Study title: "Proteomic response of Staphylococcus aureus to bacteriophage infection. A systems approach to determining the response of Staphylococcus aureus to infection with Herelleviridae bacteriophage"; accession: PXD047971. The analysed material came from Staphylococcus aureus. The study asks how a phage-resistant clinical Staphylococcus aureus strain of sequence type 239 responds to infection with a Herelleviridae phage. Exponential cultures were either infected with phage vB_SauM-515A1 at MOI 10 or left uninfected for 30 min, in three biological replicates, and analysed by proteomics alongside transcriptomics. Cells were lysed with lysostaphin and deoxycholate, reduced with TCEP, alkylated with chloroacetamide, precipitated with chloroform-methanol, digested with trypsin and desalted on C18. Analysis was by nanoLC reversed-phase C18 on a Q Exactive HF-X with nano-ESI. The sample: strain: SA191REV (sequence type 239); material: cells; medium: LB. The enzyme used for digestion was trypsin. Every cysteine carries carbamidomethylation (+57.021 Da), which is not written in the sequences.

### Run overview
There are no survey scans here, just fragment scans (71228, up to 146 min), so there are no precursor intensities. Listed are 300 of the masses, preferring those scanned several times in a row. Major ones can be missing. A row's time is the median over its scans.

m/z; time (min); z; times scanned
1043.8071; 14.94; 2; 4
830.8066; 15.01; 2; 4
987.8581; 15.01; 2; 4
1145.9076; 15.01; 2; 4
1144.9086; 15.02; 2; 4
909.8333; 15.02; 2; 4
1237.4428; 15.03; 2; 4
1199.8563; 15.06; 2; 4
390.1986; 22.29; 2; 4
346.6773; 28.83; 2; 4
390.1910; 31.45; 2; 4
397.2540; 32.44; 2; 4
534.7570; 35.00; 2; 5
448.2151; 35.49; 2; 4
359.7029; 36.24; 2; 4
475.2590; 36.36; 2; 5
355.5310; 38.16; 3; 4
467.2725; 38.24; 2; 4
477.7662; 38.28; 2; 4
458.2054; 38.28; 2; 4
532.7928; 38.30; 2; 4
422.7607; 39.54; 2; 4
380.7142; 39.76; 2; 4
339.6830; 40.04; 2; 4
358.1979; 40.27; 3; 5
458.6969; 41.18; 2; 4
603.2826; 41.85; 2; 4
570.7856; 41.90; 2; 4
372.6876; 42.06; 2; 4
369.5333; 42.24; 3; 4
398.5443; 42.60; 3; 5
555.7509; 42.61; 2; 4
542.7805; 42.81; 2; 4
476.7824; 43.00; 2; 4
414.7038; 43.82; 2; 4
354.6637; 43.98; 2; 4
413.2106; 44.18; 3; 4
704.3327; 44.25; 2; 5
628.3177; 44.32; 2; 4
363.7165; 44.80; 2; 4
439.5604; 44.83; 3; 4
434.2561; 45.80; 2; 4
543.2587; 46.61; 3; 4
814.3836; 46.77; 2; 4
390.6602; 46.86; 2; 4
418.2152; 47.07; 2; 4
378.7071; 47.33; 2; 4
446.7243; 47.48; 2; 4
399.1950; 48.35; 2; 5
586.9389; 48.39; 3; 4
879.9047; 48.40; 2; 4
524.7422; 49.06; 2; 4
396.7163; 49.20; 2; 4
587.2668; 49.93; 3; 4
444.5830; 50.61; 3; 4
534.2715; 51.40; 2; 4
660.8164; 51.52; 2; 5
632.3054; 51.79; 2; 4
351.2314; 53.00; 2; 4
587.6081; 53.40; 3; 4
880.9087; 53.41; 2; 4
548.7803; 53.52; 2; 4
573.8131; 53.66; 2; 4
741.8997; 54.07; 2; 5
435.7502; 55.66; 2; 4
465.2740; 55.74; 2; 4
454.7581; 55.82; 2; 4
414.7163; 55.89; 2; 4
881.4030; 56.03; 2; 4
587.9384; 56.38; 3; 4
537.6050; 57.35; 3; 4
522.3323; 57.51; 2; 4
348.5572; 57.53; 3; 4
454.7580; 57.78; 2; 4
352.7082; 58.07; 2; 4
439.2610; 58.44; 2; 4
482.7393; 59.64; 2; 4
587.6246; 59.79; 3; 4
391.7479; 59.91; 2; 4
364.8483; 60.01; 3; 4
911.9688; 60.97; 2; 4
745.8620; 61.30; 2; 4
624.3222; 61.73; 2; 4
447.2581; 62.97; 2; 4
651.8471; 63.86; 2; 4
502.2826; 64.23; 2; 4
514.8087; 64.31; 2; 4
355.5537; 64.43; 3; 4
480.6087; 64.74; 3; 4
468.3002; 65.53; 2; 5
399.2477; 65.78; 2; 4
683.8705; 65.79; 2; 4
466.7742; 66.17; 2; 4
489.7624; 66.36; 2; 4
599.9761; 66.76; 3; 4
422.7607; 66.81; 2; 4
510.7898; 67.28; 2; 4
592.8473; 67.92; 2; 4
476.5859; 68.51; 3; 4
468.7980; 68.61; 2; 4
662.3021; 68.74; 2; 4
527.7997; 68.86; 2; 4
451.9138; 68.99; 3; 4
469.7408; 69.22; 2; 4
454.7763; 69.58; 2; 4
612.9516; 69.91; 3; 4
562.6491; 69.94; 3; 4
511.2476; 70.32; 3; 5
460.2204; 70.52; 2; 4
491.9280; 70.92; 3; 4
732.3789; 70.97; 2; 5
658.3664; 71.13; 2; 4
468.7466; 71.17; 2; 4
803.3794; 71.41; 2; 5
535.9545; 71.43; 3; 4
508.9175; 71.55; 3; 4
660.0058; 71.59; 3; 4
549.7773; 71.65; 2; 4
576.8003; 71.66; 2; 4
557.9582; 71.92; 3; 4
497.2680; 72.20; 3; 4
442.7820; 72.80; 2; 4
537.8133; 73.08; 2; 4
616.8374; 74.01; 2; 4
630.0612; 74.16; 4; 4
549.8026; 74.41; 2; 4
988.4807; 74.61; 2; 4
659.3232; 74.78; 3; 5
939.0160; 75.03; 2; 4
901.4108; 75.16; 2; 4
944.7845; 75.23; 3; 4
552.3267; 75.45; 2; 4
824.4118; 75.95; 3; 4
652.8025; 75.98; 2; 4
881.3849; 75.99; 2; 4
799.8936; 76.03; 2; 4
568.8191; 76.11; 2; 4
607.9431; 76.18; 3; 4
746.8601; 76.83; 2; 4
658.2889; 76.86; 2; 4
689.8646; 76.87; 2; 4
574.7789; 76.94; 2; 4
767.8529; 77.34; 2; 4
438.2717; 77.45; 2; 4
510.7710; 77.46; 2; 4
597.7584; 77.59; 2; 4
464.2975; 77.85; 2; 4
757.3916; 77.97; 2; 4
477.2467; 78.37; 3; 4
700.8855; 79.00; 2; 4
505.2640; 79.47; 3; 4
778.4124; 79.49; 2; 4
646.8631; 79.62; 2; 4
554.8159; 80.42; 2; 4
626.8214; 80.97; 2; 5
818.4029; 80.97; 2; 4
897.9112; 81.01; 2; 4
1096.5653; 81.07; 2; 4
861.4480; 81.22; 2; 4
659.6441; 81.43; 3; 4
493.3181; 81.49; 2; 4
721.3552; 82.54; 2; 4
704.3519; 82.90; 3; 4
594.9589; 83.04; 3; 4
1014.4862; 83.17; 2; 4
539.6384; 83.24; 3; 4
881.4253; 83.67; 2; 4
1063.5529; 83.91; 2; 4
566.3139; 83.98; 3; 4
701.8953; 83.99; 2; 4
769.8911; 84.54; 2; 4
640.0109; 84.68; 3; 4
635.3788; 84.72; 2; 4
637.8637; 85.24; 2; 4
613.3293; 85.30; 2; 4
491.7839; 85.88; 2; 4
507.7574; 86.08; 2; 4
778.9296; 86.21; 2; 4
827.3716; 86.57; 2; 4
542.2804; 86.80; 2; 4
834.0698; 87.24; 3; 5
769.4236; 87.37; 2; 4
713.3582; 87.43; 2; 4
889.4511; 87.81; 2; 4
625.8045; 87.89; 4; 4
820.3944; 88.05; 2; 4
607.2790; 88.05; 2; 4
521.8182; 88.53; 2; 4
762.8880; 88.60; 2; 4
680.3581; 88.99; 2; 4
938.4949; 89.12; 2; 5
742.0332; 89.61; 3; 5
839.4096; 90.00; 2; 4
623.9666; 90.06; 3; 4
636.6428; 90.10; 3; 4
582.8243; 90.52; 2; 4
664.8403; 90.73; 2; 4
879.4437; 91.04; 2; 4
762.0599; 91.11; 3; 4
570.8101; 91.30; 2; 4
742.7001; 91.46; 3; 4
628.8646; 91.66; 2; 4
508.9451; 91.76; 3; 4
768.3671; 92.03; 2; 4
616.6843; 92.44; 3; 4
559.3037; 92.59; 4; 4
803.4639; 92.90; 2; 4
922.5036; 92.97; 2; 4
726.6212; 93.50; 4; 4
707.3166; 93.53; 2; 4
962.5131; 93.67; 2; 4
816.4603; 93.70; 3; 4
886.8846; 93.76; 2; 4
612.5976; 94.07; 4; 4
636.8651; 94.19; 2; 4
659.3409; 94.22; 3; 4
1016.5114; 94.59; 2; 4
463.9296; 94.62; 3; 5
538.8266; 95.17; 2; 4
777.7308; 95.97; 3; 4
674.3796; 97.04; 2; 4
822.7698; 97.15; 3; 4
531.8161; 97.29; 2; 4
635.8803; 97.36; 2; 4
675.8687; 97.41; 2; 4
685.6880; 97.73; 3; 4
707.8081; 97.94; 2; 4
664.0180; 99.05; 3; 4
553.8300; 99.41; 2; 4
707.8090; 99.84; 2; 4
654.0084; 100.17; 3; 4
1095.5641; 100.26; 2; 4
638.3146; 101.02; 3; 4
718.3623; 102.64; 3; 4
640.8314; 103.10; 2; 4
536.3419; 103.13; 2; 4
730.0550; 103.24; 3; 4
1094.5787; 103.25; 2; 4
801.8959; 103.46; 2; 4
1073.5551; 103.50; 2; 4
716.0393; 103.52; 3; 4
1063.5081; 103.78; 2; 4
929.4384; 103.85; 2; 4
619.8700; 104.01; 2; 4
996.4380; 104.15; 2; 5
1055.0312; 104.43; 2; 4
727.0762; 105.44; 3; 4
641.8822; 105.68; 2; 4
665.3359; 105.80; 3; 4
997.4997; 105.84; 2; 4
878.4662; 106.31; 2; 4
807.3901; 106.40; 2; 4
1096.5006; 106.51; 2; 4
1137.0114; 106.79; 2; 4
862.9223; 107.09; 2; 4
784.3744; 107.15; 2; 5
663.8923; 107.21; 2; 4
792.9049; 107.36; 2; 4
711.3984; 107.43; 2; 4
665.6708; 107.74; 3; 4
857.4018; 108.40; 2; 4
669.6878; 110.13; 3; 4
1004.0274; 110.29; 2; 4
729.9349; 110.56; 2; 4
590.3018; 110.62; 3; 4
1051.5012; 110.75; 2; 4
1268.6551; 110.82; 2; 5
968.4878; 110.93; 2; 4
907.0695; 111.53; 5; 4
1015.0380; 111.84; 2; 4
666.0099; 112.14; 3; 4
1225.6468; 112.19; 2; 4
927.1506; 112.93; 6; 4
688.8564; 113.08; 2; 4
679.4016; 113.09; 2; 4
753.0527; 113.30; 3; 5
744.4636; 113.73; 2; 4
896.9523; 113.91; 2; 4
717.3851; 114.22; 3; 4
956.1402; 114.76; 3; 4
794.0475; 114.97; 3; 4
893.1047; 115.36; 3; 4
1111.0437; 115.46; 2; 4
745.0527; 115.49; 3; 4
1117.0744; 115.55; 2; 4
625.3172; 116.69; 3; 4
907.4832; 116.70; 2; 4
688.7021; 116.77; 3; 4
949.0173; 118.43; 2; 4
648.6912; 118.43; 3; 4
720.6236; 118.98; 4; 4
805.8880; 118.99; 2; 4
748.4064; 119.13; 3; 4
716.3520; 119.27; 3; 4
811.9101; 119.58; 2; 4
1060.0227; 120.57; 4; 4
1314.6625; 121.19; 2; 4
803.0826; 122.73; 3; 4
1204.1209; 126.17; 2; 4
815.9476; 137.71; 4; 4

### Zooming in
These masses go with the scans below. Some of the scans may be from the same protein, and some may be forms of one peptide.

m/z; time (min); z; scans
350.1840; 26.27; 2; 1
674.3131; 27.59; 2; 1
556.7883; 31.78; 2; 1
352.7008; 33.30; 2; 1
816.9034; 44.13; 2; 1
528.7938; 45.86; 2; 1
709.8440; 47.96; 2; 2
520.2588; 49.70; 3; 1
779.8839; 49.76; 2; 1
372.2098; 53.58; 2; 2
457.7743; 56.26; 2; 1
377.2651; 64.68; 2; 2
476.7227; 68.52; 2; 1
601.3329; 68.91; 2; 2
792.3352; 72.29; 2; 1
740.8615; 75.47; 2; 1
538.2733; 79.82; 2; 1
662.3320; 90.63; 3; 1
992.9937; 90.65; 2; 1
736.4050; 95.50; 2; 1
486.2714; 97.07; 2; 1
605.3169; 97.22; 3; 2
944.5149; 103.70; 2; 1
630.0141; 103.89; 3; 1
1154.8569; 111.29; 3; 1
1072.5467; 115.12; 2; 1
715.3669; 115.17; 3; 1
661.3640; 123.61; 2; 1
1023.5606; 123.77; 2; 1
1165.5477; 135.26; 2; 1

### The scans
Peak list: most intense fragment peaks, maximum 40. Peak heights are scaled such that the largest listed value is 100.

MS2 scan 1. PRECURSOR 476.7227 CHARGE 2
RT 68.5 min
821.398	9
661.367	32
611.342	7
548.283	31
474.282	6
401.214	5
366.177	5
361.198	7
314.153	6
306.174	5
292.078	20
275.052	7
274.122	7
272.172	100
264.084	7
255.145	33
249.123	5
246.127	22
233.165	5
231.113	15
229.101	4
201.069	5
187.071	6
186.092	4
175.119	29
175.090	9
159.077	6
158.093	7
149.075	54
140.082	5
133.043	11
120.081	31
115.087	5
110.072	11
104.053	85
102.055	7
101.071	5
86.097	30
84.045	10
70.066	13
Fragment assignments: y1 = 175.12, y2 = 272.17, y3 = 401.21, y4 = 548.28, y5 = 661.37, y6 = 821.40, b2 = 292.08, y1-NH3 = 158.09, y2-NH3 = 255.15, a2 = 264.08, int CL-CO = 246.13, int CL = 274.12, imm P = 70.07, imm E-H2O = 84.05, imm L/I = 86.10, imm E = 102.06, imm M = 104.05, imm F = 120.08, imm C(cam) = 133.04
Peptide: MCLFEPR 99%

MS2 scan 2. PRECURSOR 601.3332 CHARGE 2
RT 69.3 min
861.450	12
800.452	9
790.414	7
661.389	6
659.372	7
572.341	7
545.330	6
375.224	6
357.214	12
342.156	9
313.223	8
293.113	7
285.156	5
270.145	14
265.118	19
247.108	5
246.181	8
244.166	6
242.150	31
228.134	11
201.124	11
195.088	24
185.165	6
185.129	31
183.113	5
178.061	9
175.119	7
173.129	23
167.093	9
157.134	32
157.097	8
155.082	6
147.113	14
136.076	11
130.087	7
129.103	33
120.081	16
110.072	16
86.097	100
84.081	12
Fragment assignments: y1 = 147.11, y2 = 246.18, y3 = 375.22, y5 = 545.33, y6 = 659.37, y7 = 790.41, y8 = 861.45, b2 = 185.13, b3 = 242.15, y1-H2O = 129.10, y1-NH3 = 130.09, y3-H2O = 357.21, a2 = 157.13, int GV = 157.10, int AGV = 228.13, int NGI = 285.16, imm K-NH3 = 84.08, imm L/I = 86.10
Peptide: IAGVAMNGIEVK 99%

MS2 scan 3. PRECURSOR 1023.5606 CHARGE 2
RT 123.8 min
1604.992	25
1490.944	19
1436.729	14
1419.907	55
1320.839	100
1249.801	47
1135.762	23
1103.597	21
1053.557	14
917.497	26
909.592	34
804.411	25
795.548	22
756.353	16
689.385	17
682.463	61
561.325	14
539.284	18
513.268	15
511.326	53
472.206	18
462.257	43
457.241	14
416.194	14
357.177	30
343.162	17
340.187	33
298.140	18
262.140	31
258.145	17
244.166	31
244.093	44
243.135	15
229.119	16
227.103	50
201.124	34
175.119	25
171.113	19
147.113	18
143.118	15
Fragment assignments: y1 = 147.11, y2 = 244.17, y5 = 511.33, b5-H2O = 416.19
Peptide: TGAGFIVALTGAIMTMPGLPK 60%; alternatively none of these 40%
Likely co-fragmented peptide: AVENVNEIIAPEIIEGEFSVLDQVSIDK, charge 3, m/z 1024.20; its peaks: b2 = 171.11, y2 = 262.14, y4 = 462.26, b5 = 513.27, y5 = 561.33, y6 = 689.39, b7 = 756.35, y7 = 804.41, y8 = 917.50, b10 = 1053.56, y10 = 1103.60, y13 = 1436.73

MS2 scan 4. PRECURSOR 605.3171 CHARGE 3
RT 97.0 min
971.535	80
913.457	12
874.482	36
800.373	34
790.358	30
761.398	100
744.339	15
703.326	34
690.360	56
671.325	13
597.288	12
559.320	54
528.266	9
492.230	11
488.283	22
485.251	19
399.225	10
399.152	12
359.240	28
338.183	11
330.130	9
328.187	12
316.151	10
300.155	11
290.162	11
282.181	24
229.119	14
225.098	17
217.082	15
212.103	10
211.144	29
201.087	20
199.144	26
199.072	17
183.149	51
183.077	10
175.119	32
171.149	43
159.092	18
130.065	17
Fragment assignments: y1 = 175.12, y3 = 359.24, y4 = 488.28, y5 = 559.32, y6 = 690.36, y7 = 761.40, y8 = 874.48, y9 = 971.54, b2 = 199.14, b3 = 328.19, b4 = 399.23, b5 = 528.27, b7 = 744.34, b6-H2O = 597.29, a2 = 171.15, int EA-H2O = 183.08, int PL-CO = 183.15, int ES-H2O = 199.07, int EA = 201.09, int PL = 211.14, int ES = 217.08, int VE = 229.12, int PLA = 282.18, int VEA = 300.16, int SEV = 316.15, int EAE = 330.13
Peptide: VVEAESEVPLAMAEALR 99%

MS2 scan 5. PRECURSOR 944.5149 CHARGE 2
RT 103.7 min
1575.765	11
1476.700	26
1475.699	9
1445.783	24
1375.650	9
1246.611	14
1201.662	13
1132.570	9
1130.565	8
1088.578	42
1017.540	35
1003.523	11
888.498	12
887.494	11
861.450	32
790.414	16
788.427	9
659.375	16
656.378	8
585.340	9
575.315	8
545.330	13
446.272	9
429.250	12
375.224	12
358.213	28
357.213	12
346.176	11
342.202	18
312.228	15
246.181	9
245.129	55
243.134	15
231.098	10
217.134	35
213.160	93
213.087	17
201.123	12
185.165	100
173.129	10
Compared with scan 2, the neutral mass is about 686.36 Da heavier. The peaks in common include that scan's y2, y3, y5, y6, y7 and y8.
Fragment assignments: y2 = 246.18, y3 = 375.22, y5 = 545.33, y6 = 659.38, y7 = 790.41, y8 = 861.45, y10 = 1017.54, y11 = 1088.58, y12 = 1201.66, y14 = 1445.78, b2 = 213.16, b3 = 342.20, y3-H2O = 357.21, a2 = 185.17, int ET-H2O = 213.09, int PF-CO = 217.13, int ET = 231.10, int IE = 243.13, int PF = 245.13, int TPF = 346.18, int PFI = 358.21, int PFIA = 429.25, int PFIAGV = 585.34
Peptide: VIETPFIAGVAMNGIEVK 99%
Likely co-fragmented peptide: VLVVTENEDVNVELSAR, charge 2, m/z 943.50; its peaks: b3 = 312.23, y4 = 446.27, y5 = 575.32, y7 = 788.43, y8 = 887.49, y13 = 1475.70

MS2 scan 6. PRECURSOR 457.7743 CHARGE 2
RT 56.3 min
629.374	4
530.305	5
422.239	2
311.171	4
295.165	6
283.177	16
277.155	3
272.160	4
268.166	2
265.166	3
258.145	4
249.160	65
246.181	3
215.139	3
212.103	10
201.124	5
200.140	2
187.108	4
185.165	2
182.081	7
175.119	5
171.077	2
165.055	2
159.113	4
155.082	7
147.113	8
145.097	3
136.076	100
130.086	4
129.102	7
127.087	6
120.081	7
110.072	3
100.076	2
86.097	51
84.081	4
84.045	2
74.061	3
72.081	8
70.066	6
Fragment assignments: y1 = 175.12, y4 = 530.31, y5 = 629.37, b2-H2O = 155.08, b3-H2O = 268.17, a2 = 145.10, imm V = 72.08, imm T = 74.06, imm Q-NH3 = 84.05, imm L/I = 86.10
Peptide: ATLVNLQR 90%

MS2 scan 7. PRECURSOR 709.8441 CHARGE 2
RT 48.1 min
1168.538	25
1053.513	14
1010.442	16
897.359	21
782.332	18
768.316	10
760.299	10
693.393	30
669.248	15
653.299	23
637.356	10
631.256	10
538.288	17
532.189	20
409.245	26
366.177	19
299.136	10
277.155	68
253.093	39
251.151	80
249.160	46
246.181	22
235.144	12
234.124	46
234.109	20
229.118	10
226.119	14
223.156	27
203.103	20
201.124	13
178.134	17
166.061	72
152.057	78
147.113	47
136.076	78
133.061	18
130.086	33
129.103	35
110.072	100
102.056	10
Fragment assignments: y1 = 147.11, y2 = 246.18, y3 = 409.25, y4 = 538.29, y5 = 637.36, y9 = 1053.51, y10 = 1168.54, b2 = 251.15, b3 = 366.18, b7 = 782.33, b9 = 1010.44, y1-H2O = 129.10, y1-NH3 = 130.09, a2 = 223.16, int EV-CO = 201.12, int EV = 229.12, int HD = 253.09, imm E = 102.06, imm H = 110.07, imm Y = 136.08
Peptide: IHDTDAEVEYVK 99%

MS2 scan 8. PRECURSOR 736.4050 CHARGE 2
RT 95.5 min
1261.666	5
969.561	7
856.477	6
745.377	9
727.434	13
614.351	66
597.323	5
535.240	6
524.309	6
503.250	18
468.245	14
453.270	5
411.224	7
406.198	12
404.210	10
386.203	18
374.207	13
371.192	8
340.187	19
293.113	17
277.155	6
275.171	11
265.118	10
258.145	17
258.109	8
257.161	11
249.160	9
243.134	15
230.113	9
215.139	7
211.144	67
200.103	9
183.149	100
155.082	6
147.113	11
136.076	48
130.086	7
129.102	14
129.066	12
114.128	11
Fragment assignments: y1 = 147.11, y2 = 275.17, y3 = 404.21, y5 = 614.35, y6 = 727.43, y7 = 856.48, y8 = 969.56, y10 = 1261.67, b2 = 211.14, b3 = 374.21, b4 = 503.25, b6 = 745.38, y1-H2O = 129.10, y1-NH3 = 130.09, y2-H2O = 257.16, y2-NH3 = 258.15, y3-H2O = 386.20, y5-NH3 = 597.32, a2 = 183.15, int EL-CO = 215.14, int EQ-CO = 230.11, int EL = 243.13, int LY-CO = 249.16, int EQ = 258.11, int YE-CO = 265.12, int LY = 277.16, int YE = 293.11, int ELP = 340.19, int LEQ = 371.19, int LYE = 406.20, int LELP = 453.27, int PLEQ = 468.25, int YELE = 535.24, imm Y = 136.08
Peptide: PLYELELPLEQK 99%

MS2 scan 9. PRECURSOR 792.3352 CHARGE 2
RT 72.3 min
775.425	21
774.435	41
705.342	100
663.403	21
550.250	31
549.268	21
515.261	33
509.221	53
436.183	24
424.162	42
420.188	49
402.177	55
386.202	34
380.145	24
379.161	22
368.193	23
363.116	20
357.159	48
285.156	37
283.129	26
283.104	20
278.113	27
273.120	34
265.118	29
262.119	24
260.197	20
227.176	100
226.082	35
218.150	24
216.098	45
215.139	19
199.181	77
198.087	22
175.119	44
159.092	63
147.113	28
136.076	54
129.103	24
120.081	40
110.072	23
Fragment assignments: y1 = 147.11, y2 = 218.15, y4 = 509.22, y6 = 705.34, y1-H2O = 129.10, b2-H2O = 226.08, b3-H2O = 283.10, a2 = 216.10, a3 = 273.12, int PVC = 357.16, int CMA = 363.12, imm Y = 136.08, imm W = 159.09
Peptide: ENGWDNYPVCMAK 90%

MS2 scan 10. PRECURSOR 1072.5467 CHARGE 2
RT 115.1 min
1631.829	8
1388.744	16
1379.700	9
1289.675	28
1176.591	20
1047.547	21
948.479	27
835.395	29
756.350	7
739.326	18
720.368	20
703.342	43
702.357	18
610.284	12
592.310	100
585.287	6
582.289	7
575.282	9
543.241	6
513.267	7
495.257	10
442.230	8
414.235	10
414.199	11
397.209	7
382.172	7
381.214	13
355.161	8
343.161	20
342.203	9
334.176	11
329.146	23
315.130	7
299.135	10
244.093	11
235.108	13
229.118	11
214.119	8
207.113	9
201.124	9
Fragment assignments: y3 = 381.21, y4 = 495.26, y5 = 592.31, y6 = 720.37, y7 = 835.40, y8 = 948.48, y9 = 1047.55, y10 = 1176.59, y11 = 1289.68, y12 = 1388.74, y14 = 1631.83, b3 = 214.12, b4 = 329.15, b5 = 442.23, b6 = 513.27, b8 = 756.35, y5-NH3 = 575.28, y6-H2O = 702.36, y6-NH3 = 703.34, b7-NH3 = 610.28, b8-NH3 = 739.33, a5 = 414.24, int DL-CO = 201.12, int SF-CO = 207.11, int DL = 229.12, int SF = 235.11, int NE = 244.09, int PNS = 299.14, int ANE = 315.13, int EVL = 342.20, int NEV = 343.16, int DLAN = 414.20
Peptide: GGVDLANEVLEVIDQPNSFK 99%

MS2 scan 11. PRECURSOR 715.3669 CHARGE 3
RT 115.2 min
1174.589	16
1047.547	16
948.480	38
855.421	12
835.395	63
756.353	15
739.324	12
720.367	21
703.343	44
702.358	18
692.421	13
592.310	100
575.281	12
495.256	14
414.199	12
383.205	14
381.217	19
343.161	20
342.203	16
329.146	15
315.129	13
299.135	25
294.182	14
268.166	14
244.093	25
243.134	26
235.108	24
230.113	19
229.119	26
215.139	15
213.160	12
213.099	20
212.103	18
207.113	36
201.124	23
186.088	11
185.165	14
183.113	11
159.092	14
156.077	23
Same neutral mass as scan 10, in a different charge state and at about the same time. Recurring here: that scan's b8, y3, y4, y5, y6, y7, y8 and y9.
Fragment assignments: y2 = 294.18, y3 = 381.22, y4 = 495.26, y5 = 592.31, y6 = 720.37, y7 = 835.40, y8 = 948.48, y9 = 1047.55, b4 = 329.15, b8 = 756.35, b9 = 855.42, y5-NH3 = 575.28, y6-H2O = 702.36, y6-NH3 = 703.34, b8-NH3 = 739.32, int VL-CO = 185.17, int AN = 186.09, int DL-CO = 201.12, int SF-CO = 207.11, int PN = 212.10, int VL = 213.16, int LE-CO = 215.14, int DL = 229.12, int SF = 235.11, int LE = 243.13, int NE = 244.09, int PNS = 299.14, int ANE = 315.13, int EVL = 342.20, int NEV = 343.16, int DLAN = 414.20
Peptide: GGVDLANEVLEVIDQPNSFK 99%

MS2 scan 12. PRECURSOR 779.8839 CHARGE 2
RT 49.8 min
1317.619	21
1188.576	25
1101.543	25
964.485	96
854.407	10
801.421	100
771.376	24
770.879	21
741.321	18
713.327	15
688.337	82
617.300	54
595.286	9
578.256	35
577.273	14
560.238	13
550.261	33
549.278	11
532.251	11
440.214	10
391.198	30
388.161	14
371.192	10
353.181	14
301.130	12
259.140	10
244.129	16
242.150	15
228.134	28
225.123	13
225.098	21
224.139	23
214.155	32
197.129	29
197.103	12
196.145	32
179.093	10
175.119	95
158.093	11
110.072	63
Fragment assignments: y1 = 175.12, y6 = 617.30, y7 = 688.34, y8 = 801.42, y9 = 964.49, y10 = 1101.54, y11 = 1188.58, y12 = 1317.62, b2 = 242.15, b3 = 371.19, b5 = 595.29, y1-NH3 = 158.09, b2-H2O = 224.14, b2-NH3 = 225.12, b3-H2O = 353.18, b4-H2O = 440.21, b5-H2O = 577.27, b5-NH3 = 578.26, b6-NH3 = 741.32, b7-NH3 = 854.41, a2 = 214.16, p-H2O(2+) = 770.88, p-NH3(2+) = 771.38, int SH-CO = 197.10, int SH = 225.10, int HY = 301.13, int SHY = 388.16, imm H = 110.07
Peptide: QLESHYLAGGNVDR 99%

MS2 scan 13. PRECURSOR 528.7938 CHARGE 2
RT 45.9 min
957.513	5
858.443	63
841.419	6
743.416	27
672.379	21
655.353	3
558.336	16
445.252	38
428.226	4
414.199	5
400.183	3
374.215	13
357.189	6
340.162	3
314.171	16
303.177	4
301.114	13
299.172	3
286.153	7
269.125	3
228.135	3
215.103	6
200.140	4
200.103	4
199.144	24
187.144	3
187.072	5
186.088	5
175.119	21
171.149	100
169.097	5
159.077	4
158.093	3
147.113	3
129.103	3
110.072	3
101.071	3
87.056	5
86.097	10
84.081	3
Fragment assignments: y1 = 175.12, y2 = 303.18, y3 = 374.22, y4 = 445.25, y5 = 558.34, y6 = 672.38, y7 = 743.42, y8 = 858.44, y9 = 957.51, b2 = 199.14, b3 = 314.17, y1-NH3 = 158.09, y2-NH3 = 286.15, y3-NH3 = 357.19, y4-NH3 = 428.23, y6-NH3 = 655.35, y8-NH3 = 841.42, a2 = 171.15, int DA-CO = 159.08, int AN = 186.09, int DA = 187.07, int AQ = 200.10, int NI-CO = 200.14, int VD = 215.10, int NI = 228.14, int ANI = 299.17, int DAN = 301.11, int VDAN = 400.18, int DANI = 414.20, imm L/I = 86.10, imm N = 87.06, imm Q = 101.07
Peptide: VVDANIAAQR 99%

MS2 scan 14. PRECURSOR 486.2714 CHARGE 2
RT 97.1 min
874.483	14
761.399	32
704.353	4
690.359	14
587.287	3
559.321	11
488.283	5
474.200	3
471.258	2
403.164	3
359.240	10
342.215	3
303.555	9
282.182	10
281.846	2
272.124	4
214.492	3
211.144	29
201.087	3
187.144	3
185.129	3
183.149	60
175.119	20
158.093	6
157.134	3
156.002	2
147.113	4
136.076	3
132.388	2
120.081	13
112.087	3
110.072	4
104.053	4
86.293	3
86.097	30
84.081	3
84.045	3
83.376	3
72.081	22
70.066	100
Against scan 4, the neutral mass is about 842.40 Da lighter. Recurring here: that scan's y1, y3, y4, y5, y6, y7 and y8.
Fragment assignments: y1 = 175.12, y3 = 359.24, y4 = 488.28, y5 = 559.32, y6 = 690.36, y7 = 761.40, y8 = 874.48, b2 = 211.14, b3 = 282.18, y1-NH3 = 158.09, y3-NH3 = 342.22, y4-NH3 = 471.26, a2 = 183.15, int LA-CO = 157.13, int LA = 185.13, int AE = 201.09, int AEA = 272.12, int AMAE = 403.16, imm P = 70.07, imm E-H2O = 84.05, imm L/I = 86.10, imm M = 104.05, imm R-NH3 = 112.09
Peptide: PLAMAEALR 99%

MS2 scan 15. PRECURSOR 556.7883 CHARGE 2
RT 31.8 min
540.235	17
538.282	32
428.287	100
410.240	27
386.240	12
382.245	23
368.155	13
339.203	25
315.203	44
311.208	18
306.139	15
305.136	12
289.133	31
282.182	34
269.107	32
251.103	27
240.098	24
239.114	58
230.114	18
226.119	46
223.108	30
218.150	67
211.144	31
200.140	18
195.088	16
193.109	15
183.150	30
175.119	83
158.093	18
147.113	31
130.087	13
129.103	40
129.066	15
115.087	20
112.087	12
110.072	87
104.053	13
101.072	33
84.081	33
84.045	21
Fragment assignments: y1 = 147.11, y2 = 218.15, y3 = 315.20, y4 = 386.24, y1-H2O = 129.10, y1-NH3 = 130.09, y2-H2O = 200.14, b2-H2O = 239.11, b2-NH3 = 240.10, b3-NH3 = 368.16, a1 = 101.07, imm E-H2O = 84.05, imm K-NH3 = 84.08
Peptide: QQQVNEAPAK 90%

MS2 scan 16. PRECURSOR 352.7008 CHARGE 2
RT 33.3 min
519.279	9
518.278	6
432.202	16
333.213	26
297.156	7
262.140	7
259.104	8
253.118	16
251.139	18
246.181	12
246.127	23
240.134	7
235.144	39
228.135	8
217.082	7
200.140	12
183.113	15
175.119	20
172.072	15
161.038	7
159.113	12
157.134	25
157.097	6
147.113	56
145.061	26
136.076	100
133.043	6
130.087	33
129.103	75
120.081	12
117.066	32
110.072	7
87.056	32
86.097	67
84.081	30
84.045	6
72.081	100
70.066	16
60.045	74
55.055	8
Fragment assignments: y1 = 147.11, y2 = 246.18, y3 = 333.21, b2 = 145.06, b3 = 259.10, y1-H2O = 129.10, y1-NH3 = 130.09, a1 = 60.05, a2 = 117.07, int GN = 172.07, int NI-CO = 200.14, int NI = 228.14, imm V = 72.08, imm K-NH3 = 84.08, imm L/I = 86.10, imm N = 87.06
Peptide: SGNISVK 99%

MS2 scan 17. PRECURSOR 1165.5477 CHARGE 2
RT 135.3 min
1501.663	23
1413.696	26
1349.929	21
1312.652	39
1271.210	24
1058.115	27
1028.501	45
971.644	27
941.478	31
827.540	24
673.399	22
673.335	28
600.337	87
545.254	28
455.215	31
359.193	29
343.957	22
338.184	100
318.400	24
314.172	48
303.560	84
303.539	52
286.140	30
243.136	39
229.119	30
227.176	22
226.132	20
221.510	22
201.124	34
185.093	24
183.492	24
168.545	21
Fragment assignments: no ion series assigned
Peptide: unassigned

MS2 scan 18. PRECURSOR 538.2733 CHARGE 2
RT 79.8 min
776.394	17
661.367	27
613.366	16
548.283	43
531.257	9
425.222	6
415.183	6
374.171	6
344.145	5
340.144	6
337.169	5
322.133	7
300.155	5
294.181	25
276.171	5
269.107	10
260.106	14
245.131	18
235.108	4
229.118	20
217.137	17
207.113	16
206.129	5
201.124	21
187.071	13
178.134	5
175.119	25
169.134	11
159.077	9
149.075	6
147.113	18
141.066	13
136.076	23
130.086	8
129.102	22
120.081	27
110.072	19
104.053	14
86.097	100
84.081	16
Fragment assignments: y1 = 175.12, y4 = 548.28, y5 = 661.37, y6 = 776.39, b2 = 187.07, b3 = 300.16, b4 = 415.18, y4-NH3 = 531.26, a2 = 159.08, int DI-CO = 201.12, int DI = 229.12, int DID = 344.15, int PFE = 374.17, imm L/I = 86.10, imm F = 120.08
Peptide: ADIDLPFER 99%

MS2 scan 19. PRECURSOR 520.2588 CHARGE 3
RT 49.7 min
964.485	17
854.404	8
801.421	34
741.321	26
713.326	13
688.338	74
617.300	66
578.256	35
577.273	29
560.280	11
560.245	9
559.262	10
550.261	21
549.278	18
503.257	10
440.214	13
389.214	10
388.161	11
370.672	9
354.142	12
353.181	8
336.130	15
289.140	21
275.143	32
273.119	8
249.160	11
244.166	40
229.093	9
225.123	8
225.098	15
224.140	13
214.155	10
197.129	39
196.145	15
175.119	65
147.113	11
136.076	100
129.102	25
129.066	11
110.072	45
The same neutral mass as scan 12, in a different charge state and at about the same time. Shared peaks include scan 12's y1, y6, y7, y8 and y9.
Fragment assignments: y1 = 175.12, y3 = 389.21, y4 = 503.26, y5 = 560.28, y6 = 617.30, y7 = 688.34, y8 = 801.42, y9 = 964.49, y2-NH3 = 273.12, b2-H2O = 224.14, b2-NH3 = 225.12, b3-H2O = 353.18, b4-H2O = 440.21, b5-H2O = 577.27, b5-NH3 = 578.26, b5-H2O(2+) = 289.14, b6-NH3 = 741.32, b6-H2O(2+) = 370.67, b7-NH3 = 854.40, a2 = 214.16, int AG = 129.07, int SH = 225.10, int GGN = 229.09, int ESH-H2O = 336.13, int ESH = 354.14, int SHY = 388.16, imm H = 110.07, imm Y = 136.08
Peptide: QLESHYLAGGNVDR 99%

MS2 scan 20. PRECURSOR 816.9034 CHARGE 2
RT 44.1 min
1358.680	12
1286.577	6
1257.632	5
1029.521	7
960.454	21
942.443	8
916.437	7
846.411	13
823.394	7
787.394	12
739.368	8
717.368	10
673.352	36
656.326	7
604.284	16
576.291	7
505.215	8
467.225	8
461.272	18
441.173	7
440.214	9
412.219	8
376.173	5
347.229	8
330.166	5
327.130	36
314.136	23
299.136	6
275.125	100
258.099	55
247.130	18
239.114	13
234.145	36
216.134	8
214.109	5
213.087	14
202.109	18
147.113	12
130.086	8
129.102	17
Fragment assignments: y1 = 147.11, y2 = 234.15, y3 = 347.23, y4 = 461.27, y6 = 673.35, y7 = 787.39, y8 = 916.44, y9 = 1029.52, y11 = 1257.63, y12 = 1358.68, b2 = 275.13, b3 = 376.17, b4 = 505.22, b5 = 604.28, b6 = 717.37, b7 = 846.41, b8 = 960.45, b11 = 1286.58, y1-H2O = 129.10, y1-NH3 = 130.09, y2-H2O = 216.13, y6-NH3 = 656.33, y13-H2O(2+) = 739.37, b8-H2O = 942.44, a2 = 247.13, a5 = 576.29, int PD = 213.09, int HT = 239.11, int NPD = 327.13, int TEV = 330.17, int PDNI = 440.21, int NPDN = 441.17, int HTEV = 467.23
Peptide: HHTEVLENPDNISK 99%

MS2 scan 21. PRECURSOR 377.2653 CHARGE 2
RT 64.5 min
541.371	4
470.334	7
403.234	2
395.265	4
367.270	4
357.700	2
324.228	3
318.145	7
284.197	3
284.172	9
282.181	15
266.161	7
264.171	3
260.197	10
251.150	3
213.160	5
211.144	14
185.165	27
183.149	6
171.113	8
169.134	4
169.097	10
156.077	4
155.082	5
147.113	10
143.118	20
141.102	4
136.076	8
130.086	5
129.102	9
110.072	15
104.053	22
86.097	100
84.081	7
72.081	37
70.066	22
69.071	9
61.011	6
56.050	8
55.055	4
Fragment assignments: y1 = 147.11, y2 = 260.20, y4 = 470.33, y5 = 541.37, b2 = 213.16, b3 = 284.20, y1-H2O = 129.10, y1-NH3 = 130.09, a2 = 185.17, int AP-CO = 141.10, int AP = 169.10, int PL-CO = 183.15, int PL = 211.14, int IAP = 282.18, int PLI = 324.23, int IAPL = 395.27, imm P = 70.07, imm V = 72.08, imm K-NH3 = 84.08, imm L/I = 86.10
Peptide: VIAPLIK 75%; alternatively VLAPIIK 10%; alternatively none of these 15%
Leucine and isoleucine cannot be told apart here.

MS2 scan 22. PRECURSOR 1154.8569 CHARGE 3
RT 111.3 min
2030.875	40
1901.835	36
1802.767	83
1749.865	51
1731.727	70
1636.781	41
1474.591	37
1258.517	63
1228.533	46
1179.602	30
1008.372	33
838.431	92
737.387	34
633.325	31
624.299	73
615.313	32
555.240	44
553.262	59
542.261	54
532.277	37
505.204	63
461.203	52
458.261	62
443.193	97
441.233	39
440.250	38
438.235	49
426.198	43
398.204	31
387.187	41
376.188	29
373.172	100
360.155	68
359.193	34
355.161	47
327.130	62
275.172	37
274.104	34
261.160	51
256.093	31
Fragment assignments: y4 = 505.20, y8 = 1008.37, y10 = 1258.52, y12 = 1474.59, y15 = 1731.73, y16 = 1802.77, y17 = 1901.84, y18 = 2030.88, y22(2+) = 1228.53, b4 = 373.17, b6 = 633.33, b4-H2O = 355.16, b6-H2O = 615.31, int GTD-H2O = 256.09, int GTD = 274.10, int PDN = 327.13, int GSIT = 359.19, int DIF = 376.19, int GTDI = 387.19, int PDNV = 426.20, int PDNVE = 555.24
Peptide: VGTDIFLCTPDNVEVAGSITDHIENMEHSFD 90%

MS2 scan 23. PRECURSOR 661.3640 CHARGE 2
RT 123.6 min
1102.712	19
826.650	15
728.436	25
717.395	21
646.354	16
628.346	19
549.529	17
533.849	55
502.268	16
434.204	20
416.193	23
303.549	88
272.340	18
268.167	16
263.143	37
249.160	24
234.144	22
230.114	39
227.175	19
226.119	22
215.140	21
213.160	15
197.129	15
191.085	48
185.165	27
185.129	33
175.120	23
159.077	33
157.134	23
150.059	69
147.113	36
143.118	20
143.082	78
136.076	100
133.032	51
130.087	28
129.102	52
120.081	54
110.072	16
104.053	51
Fragment assignments: y1 = 150.06, y2 = 263.14, b2 = 159.08, b3 = 230.11, b5 = 434.20, b7 = 646.35, b8 = 717.40, b5-H2O = 416.19, b7-H2O = 628.35, imm M = 104.05, imm F = 120.08
Peptide: TGAGFIVALTGAIM 99%

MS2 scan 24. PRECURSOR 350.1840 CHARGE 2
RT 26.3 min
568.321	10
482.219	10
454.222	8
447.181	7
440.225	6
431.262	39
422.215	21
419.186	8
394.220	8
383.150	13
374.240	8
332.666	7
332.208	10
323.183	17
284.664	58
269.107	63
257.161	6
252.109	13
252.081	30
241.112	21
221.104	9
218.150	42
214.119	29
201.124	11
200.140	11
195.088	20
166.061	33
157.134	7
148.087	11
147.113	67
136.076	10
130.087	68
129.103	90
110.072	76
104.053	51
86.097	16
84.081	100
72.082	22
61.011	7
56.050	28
Fragment assignments: y1 = 147.11, y2 = 218.15, y4 = 374.24, y5 = 431.26, y6 = 568.32, y6(2+) = 284.66, b2 = 269.11, b4 = 383.15, b5 = 482.22, y1-H2O = 129.10, y1-NH3 = 130.09, y2-H2O = 200.14, y2-NH3 = 201.12, a2 = 241.11, a5 = 454.22, int HG = 195.09, int GGV = 214.12, int HGG = 252.11, imm V = 72.08, imm K-NH3 = 84.08, imm M = 104.05, imm H = 110.07
Peptide: MHGGVAK 99%

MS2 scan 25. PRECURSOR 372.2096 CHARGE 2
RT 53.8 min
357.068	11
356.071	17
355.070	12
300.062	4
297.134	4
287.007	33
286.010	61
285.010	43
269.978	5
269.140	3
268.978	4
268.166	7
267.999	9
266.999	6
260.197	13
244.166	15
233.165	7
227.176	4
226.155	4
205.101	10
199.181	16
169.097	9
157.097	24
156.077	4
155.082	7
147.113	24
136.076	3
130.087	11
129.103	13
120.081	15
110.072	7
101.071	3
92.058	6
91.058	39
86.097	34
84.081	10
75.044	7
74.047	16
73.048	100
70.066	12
Fragment assignments: y1 = 147.11, y2 = 244.17, y1-H2O = 129.10, y1-NH3 = 130.09, y2-H2O = 226.16, a2 = 205.10, imm P = 70.07, imm K-NH3 = 84.08, imm L/I = 86.10
Peptide: TMPGLPK 85%; alternatively none of these 15%

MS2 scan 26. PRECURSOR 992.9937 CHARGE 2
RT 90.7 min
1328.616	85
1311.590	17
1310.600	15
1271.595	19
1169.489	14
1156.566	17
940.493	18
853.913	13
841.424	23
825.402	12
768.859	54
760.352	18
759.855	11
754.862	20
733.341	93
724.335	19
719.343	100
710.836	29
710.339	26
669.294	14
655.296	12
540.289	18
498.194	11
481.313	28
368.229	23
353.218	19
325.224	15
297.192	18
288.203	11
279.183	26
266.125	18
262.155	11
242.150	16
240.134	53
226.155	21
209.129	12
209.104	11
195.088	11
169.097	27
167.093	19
Fragment assignments: b2 = 226.16, b3 = 297.19, b4 = 368.23, b5 = 481.31, b8 = 841.42, b9 = 940.49, b11 = 1156.57, b12 = 1271.60, b13 = 1328.62, b14(2+) = 733.34, b15(2+) = 768.86, b16(2+) = 825.40, b17(2+) = 853.91, b2-NH3 = 209.13, b3-H2O = 279.18, b13-H2O = 1310.60, b13-NH3 = 1311.59, b14-H2O(2+) = 724.34, b15-H2O(2+) = 759.86, b15-NH3(2+) = 760.35, int GH-CO = 167.09, int PA = 169.10, int GH = 195.09, int HA = 209.10, int PAA = 240.13, int AIG = 242.15, int GHA = 266.13, int PAAL = 353.22
Peptide: KPAALNMDVTDDGHAIGLF 98%

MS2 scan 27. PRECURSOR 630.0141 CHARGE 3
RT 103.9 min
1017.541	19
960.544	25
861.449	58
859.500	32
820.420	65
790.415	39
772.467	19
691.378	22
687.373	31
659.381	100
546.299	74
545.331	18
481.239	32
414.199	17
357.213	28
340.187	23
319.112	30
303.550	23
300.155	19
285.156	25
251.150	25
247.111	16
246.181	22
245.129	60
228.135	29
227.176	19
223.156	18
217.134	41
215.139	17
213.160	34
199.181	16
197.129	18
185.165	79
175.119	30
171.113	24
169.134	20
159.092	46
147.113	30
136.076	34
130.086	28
The same neutral mass as scan 5, at another charge and at about the same time. Recurring here: that scan's b2, y2, y5, y7, y8 and y10.
Fragment assignments: y1 = 147.11, y2 = 246.18, y5 = 545.33, y7 = 790.42, y8 = 861.45, y10 = 1017.54, b2 = 213.16, b6 = 687.37, y1-NH3 = 130.09, y3-H2O = 357.21, a2 = 185.17, a6 = 659.38, int AGV = 228.14, int NGI = 285.16, int GIE = 300.16, int NGIE = 414.20
Peptide: VIETPFIAGVAMNGIEVK 99%

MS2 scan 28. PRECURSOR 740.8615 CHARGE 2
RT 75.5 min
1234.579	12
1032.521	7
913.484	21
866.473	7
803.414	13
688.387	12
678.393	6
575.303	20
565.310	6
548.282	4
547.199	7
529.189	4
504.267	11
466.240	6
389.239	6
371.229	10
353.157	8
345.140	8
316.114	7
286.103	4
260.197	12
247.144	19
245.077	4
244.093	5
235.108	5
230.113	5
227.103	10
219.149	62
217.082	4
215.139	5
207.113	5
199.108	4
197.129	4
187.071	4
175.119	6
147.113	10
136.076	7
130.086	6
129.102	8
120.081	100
Fragment assignments: y1 = 147.11, y2 = 260.20, y3 = 389.24, y4 = 504.27, y5 = 575.30, y6 = 688.39, y7 = 803.41, y8(2+) = 466.24, y9 = 1032.52, y11 = 1234.58, b2 = 247.14, y1-H2O = 129.10, y1-NH3 = 130.09, y3-H2O = 371.23, a2 = 219.15, int AD = 187.07, int FS-CO = 207.11, int DT = 217.08, int TQ = 230.11, int FS = 235.11, int QD = 244.09, int DE = 245.08, int ADE = 316.11, int DTQ = 345.14, imm F = 120.08
Peptide: VFSDTQDIADELK 99%
Likely co-fragmented peptide: TNHIVLYQPEIPANTGNIAR, charge 3, m/z 741.06; its peaks: y1 = 175.12, b3 = 353.16, b5 = 565.31, b6 = 678.39, y9 = 913.48

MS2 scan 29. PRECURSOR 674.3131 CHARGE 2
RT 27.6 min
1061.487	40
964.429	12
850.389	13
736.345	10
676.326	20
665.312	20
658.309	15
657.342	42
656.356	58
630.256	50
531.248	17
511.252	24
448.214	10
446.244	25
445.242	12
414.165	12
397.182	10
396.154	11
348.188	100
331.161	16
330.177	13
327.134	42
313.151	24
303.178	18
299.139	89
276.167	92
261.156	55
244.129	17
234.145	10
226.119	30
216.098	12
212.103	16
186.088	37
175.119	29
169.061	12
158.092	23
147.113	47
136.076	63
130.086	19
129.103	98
Fragment assignments: y1 = 147.11, y2 = 234.15, y6 = 665.31, y7 = 736.35, y8 = 850.39, y9 = 964.43, y10 = 1061.49, y10(2+) = 531.25, b2 = 186.09, y1-H2O = 129.10, y1-NH3 = 130.09, b2-NH3 = 169.06, a2 = 158.09, int TPN = 313.15, int PNNA = 397.18
Peptide: NATPNNASQESSK 99%

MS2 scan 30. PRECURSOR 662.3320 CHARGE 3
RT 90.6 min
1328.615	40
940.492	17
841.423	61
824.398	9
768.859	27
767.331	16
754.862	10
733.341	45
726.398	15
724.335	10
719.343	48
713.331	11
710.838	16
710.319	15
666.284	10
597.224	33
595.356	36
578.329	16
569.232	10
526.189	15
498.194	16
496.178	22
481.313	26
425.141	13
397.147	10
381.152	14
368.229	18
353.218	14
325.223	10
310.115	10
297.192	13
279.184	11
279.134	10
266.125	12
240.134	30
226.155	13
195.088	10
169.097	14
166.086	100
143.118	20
Same neutral mass as scan 26, in a different charge state and at about the same time. Recurring here: that scan's b3, b4, b5, b8, b9, b13, b14(2+) and b15(2+).
Fragment assignments: y1 = 166.09, b2 = 226.16, b3 = 297.19, b4 = 368.23, b5 = 481.31, b6 = 595.36, b7 = 726.40, b8 = 841.42, b9 = 940.49, b13 = 1328.62, b14(2+) = 733.34, b15(2+) = 768.86, b3-H2O = 279.18, b6-NH3 = 578.33, b8-NH3 = 824.40, b14-H2O(2+) = 724.34, int PA = 169.10, int GH = 195.09, int PAA = 240.13, int GHA = 266.13, int DGH = 310.12, int PAAL = 353.22, int DGHA = 381.15, int DDGH = 425.14
Peptide: KPAALNMDVTDDGHAIGLF 99%

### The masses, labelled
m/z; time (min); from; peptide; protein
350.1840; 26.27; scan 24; MHGGVAK; fhs
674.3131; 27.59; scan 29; NATPNNASQESSK; sepF
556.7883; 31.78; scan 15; QQQVNEAPAK; sepF
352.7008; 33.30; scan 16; SGNISVK; floA
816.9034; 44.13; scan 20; HHTEVLENPDNISK; floA
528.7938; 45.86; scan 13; VVDANIAAQR; floA
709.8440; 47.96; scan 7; IHDTDAEVEYVK; fhs
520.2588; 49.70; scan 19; QLESHYLAGGNVDR; floA
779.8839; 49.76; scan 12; QLESHYLAGGNVDR; floA
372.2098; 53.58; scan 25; TMPGLPK; fhs
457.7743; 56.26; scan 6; ATLVNLQR; sepF
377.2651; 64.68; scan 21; VIAPLIK (I or L uncertain); floA
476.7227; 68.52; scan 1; MCLFEPR; sepF
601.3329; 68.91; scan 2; IAGVAMNGIEVK; floA
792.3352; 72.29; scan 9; ENGWDNYPVCMAK; fhs
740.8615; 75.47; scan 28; VFSDTQDIADELK; sepF
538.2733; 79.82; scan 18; ADIDLPFER; floA
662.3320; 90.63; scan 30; KPAALNMDVTDDGHAIGLF; fhs
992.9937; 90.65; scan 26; KPAALNMDVTDDGHAIGLF; fhs
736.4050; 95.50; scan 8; PLYELELPLEQK; fhs
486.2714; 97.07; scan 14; PLAMAEALR; floA
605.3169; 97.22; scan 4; VVEAESEVPLAMAEALR; floA
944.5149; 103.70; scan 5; VIETPFIAGVAMNGIEVK; floA
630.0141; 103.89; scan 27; VIETPFIAGVAMNGIEVK; floA
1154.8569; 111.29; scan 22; VGTDIFLCTPDNVEVAGSITDHIENMEHSFD; sepF
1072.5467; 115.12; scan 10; GGVDLANEVLEVIDQPNSFK; fhs
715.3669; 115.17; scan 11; GGVDLANEVLEVIDQPNSFK; fhs
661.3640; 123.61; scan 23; TGAGFIVALTGAIM; fhs
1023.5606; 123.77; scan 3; TGAGFIVALTGAIMTMPGLPK (uncertain); fhs, if the peptide is right
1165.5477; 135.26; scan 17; unknown; -

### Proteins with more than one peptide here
- Scans 1, 6, 15, 22, 28 and 29: 6 peptides of Cell division protein SepF (sepF, Q9ZHA2). These scans cover residues 28-37, 87-119, 123-130 and 157-187 of its 187 residues.
- Scans 2, 4, 5, 12, 13, 14, 16, 18, 19, 20, 21 and 27: 10 peptides of Flotillin-like protein FloA (floA, Q99TS3). These scans cover residues 57-63, 75-107, 130-147, 187-200 and 274-297 of its 329 residues.
- Scans 7, 8, 9, 10, 11, 23, 24, 25, 26 and 30: 8 peptides of Formate--tetrahydrofolate ligase (fhs, Q99TD2). These scans cover residues 336-342, 382-393, 415-446, 475-487 and 516-555 of its 555 residues. Scan 3 may belong here too.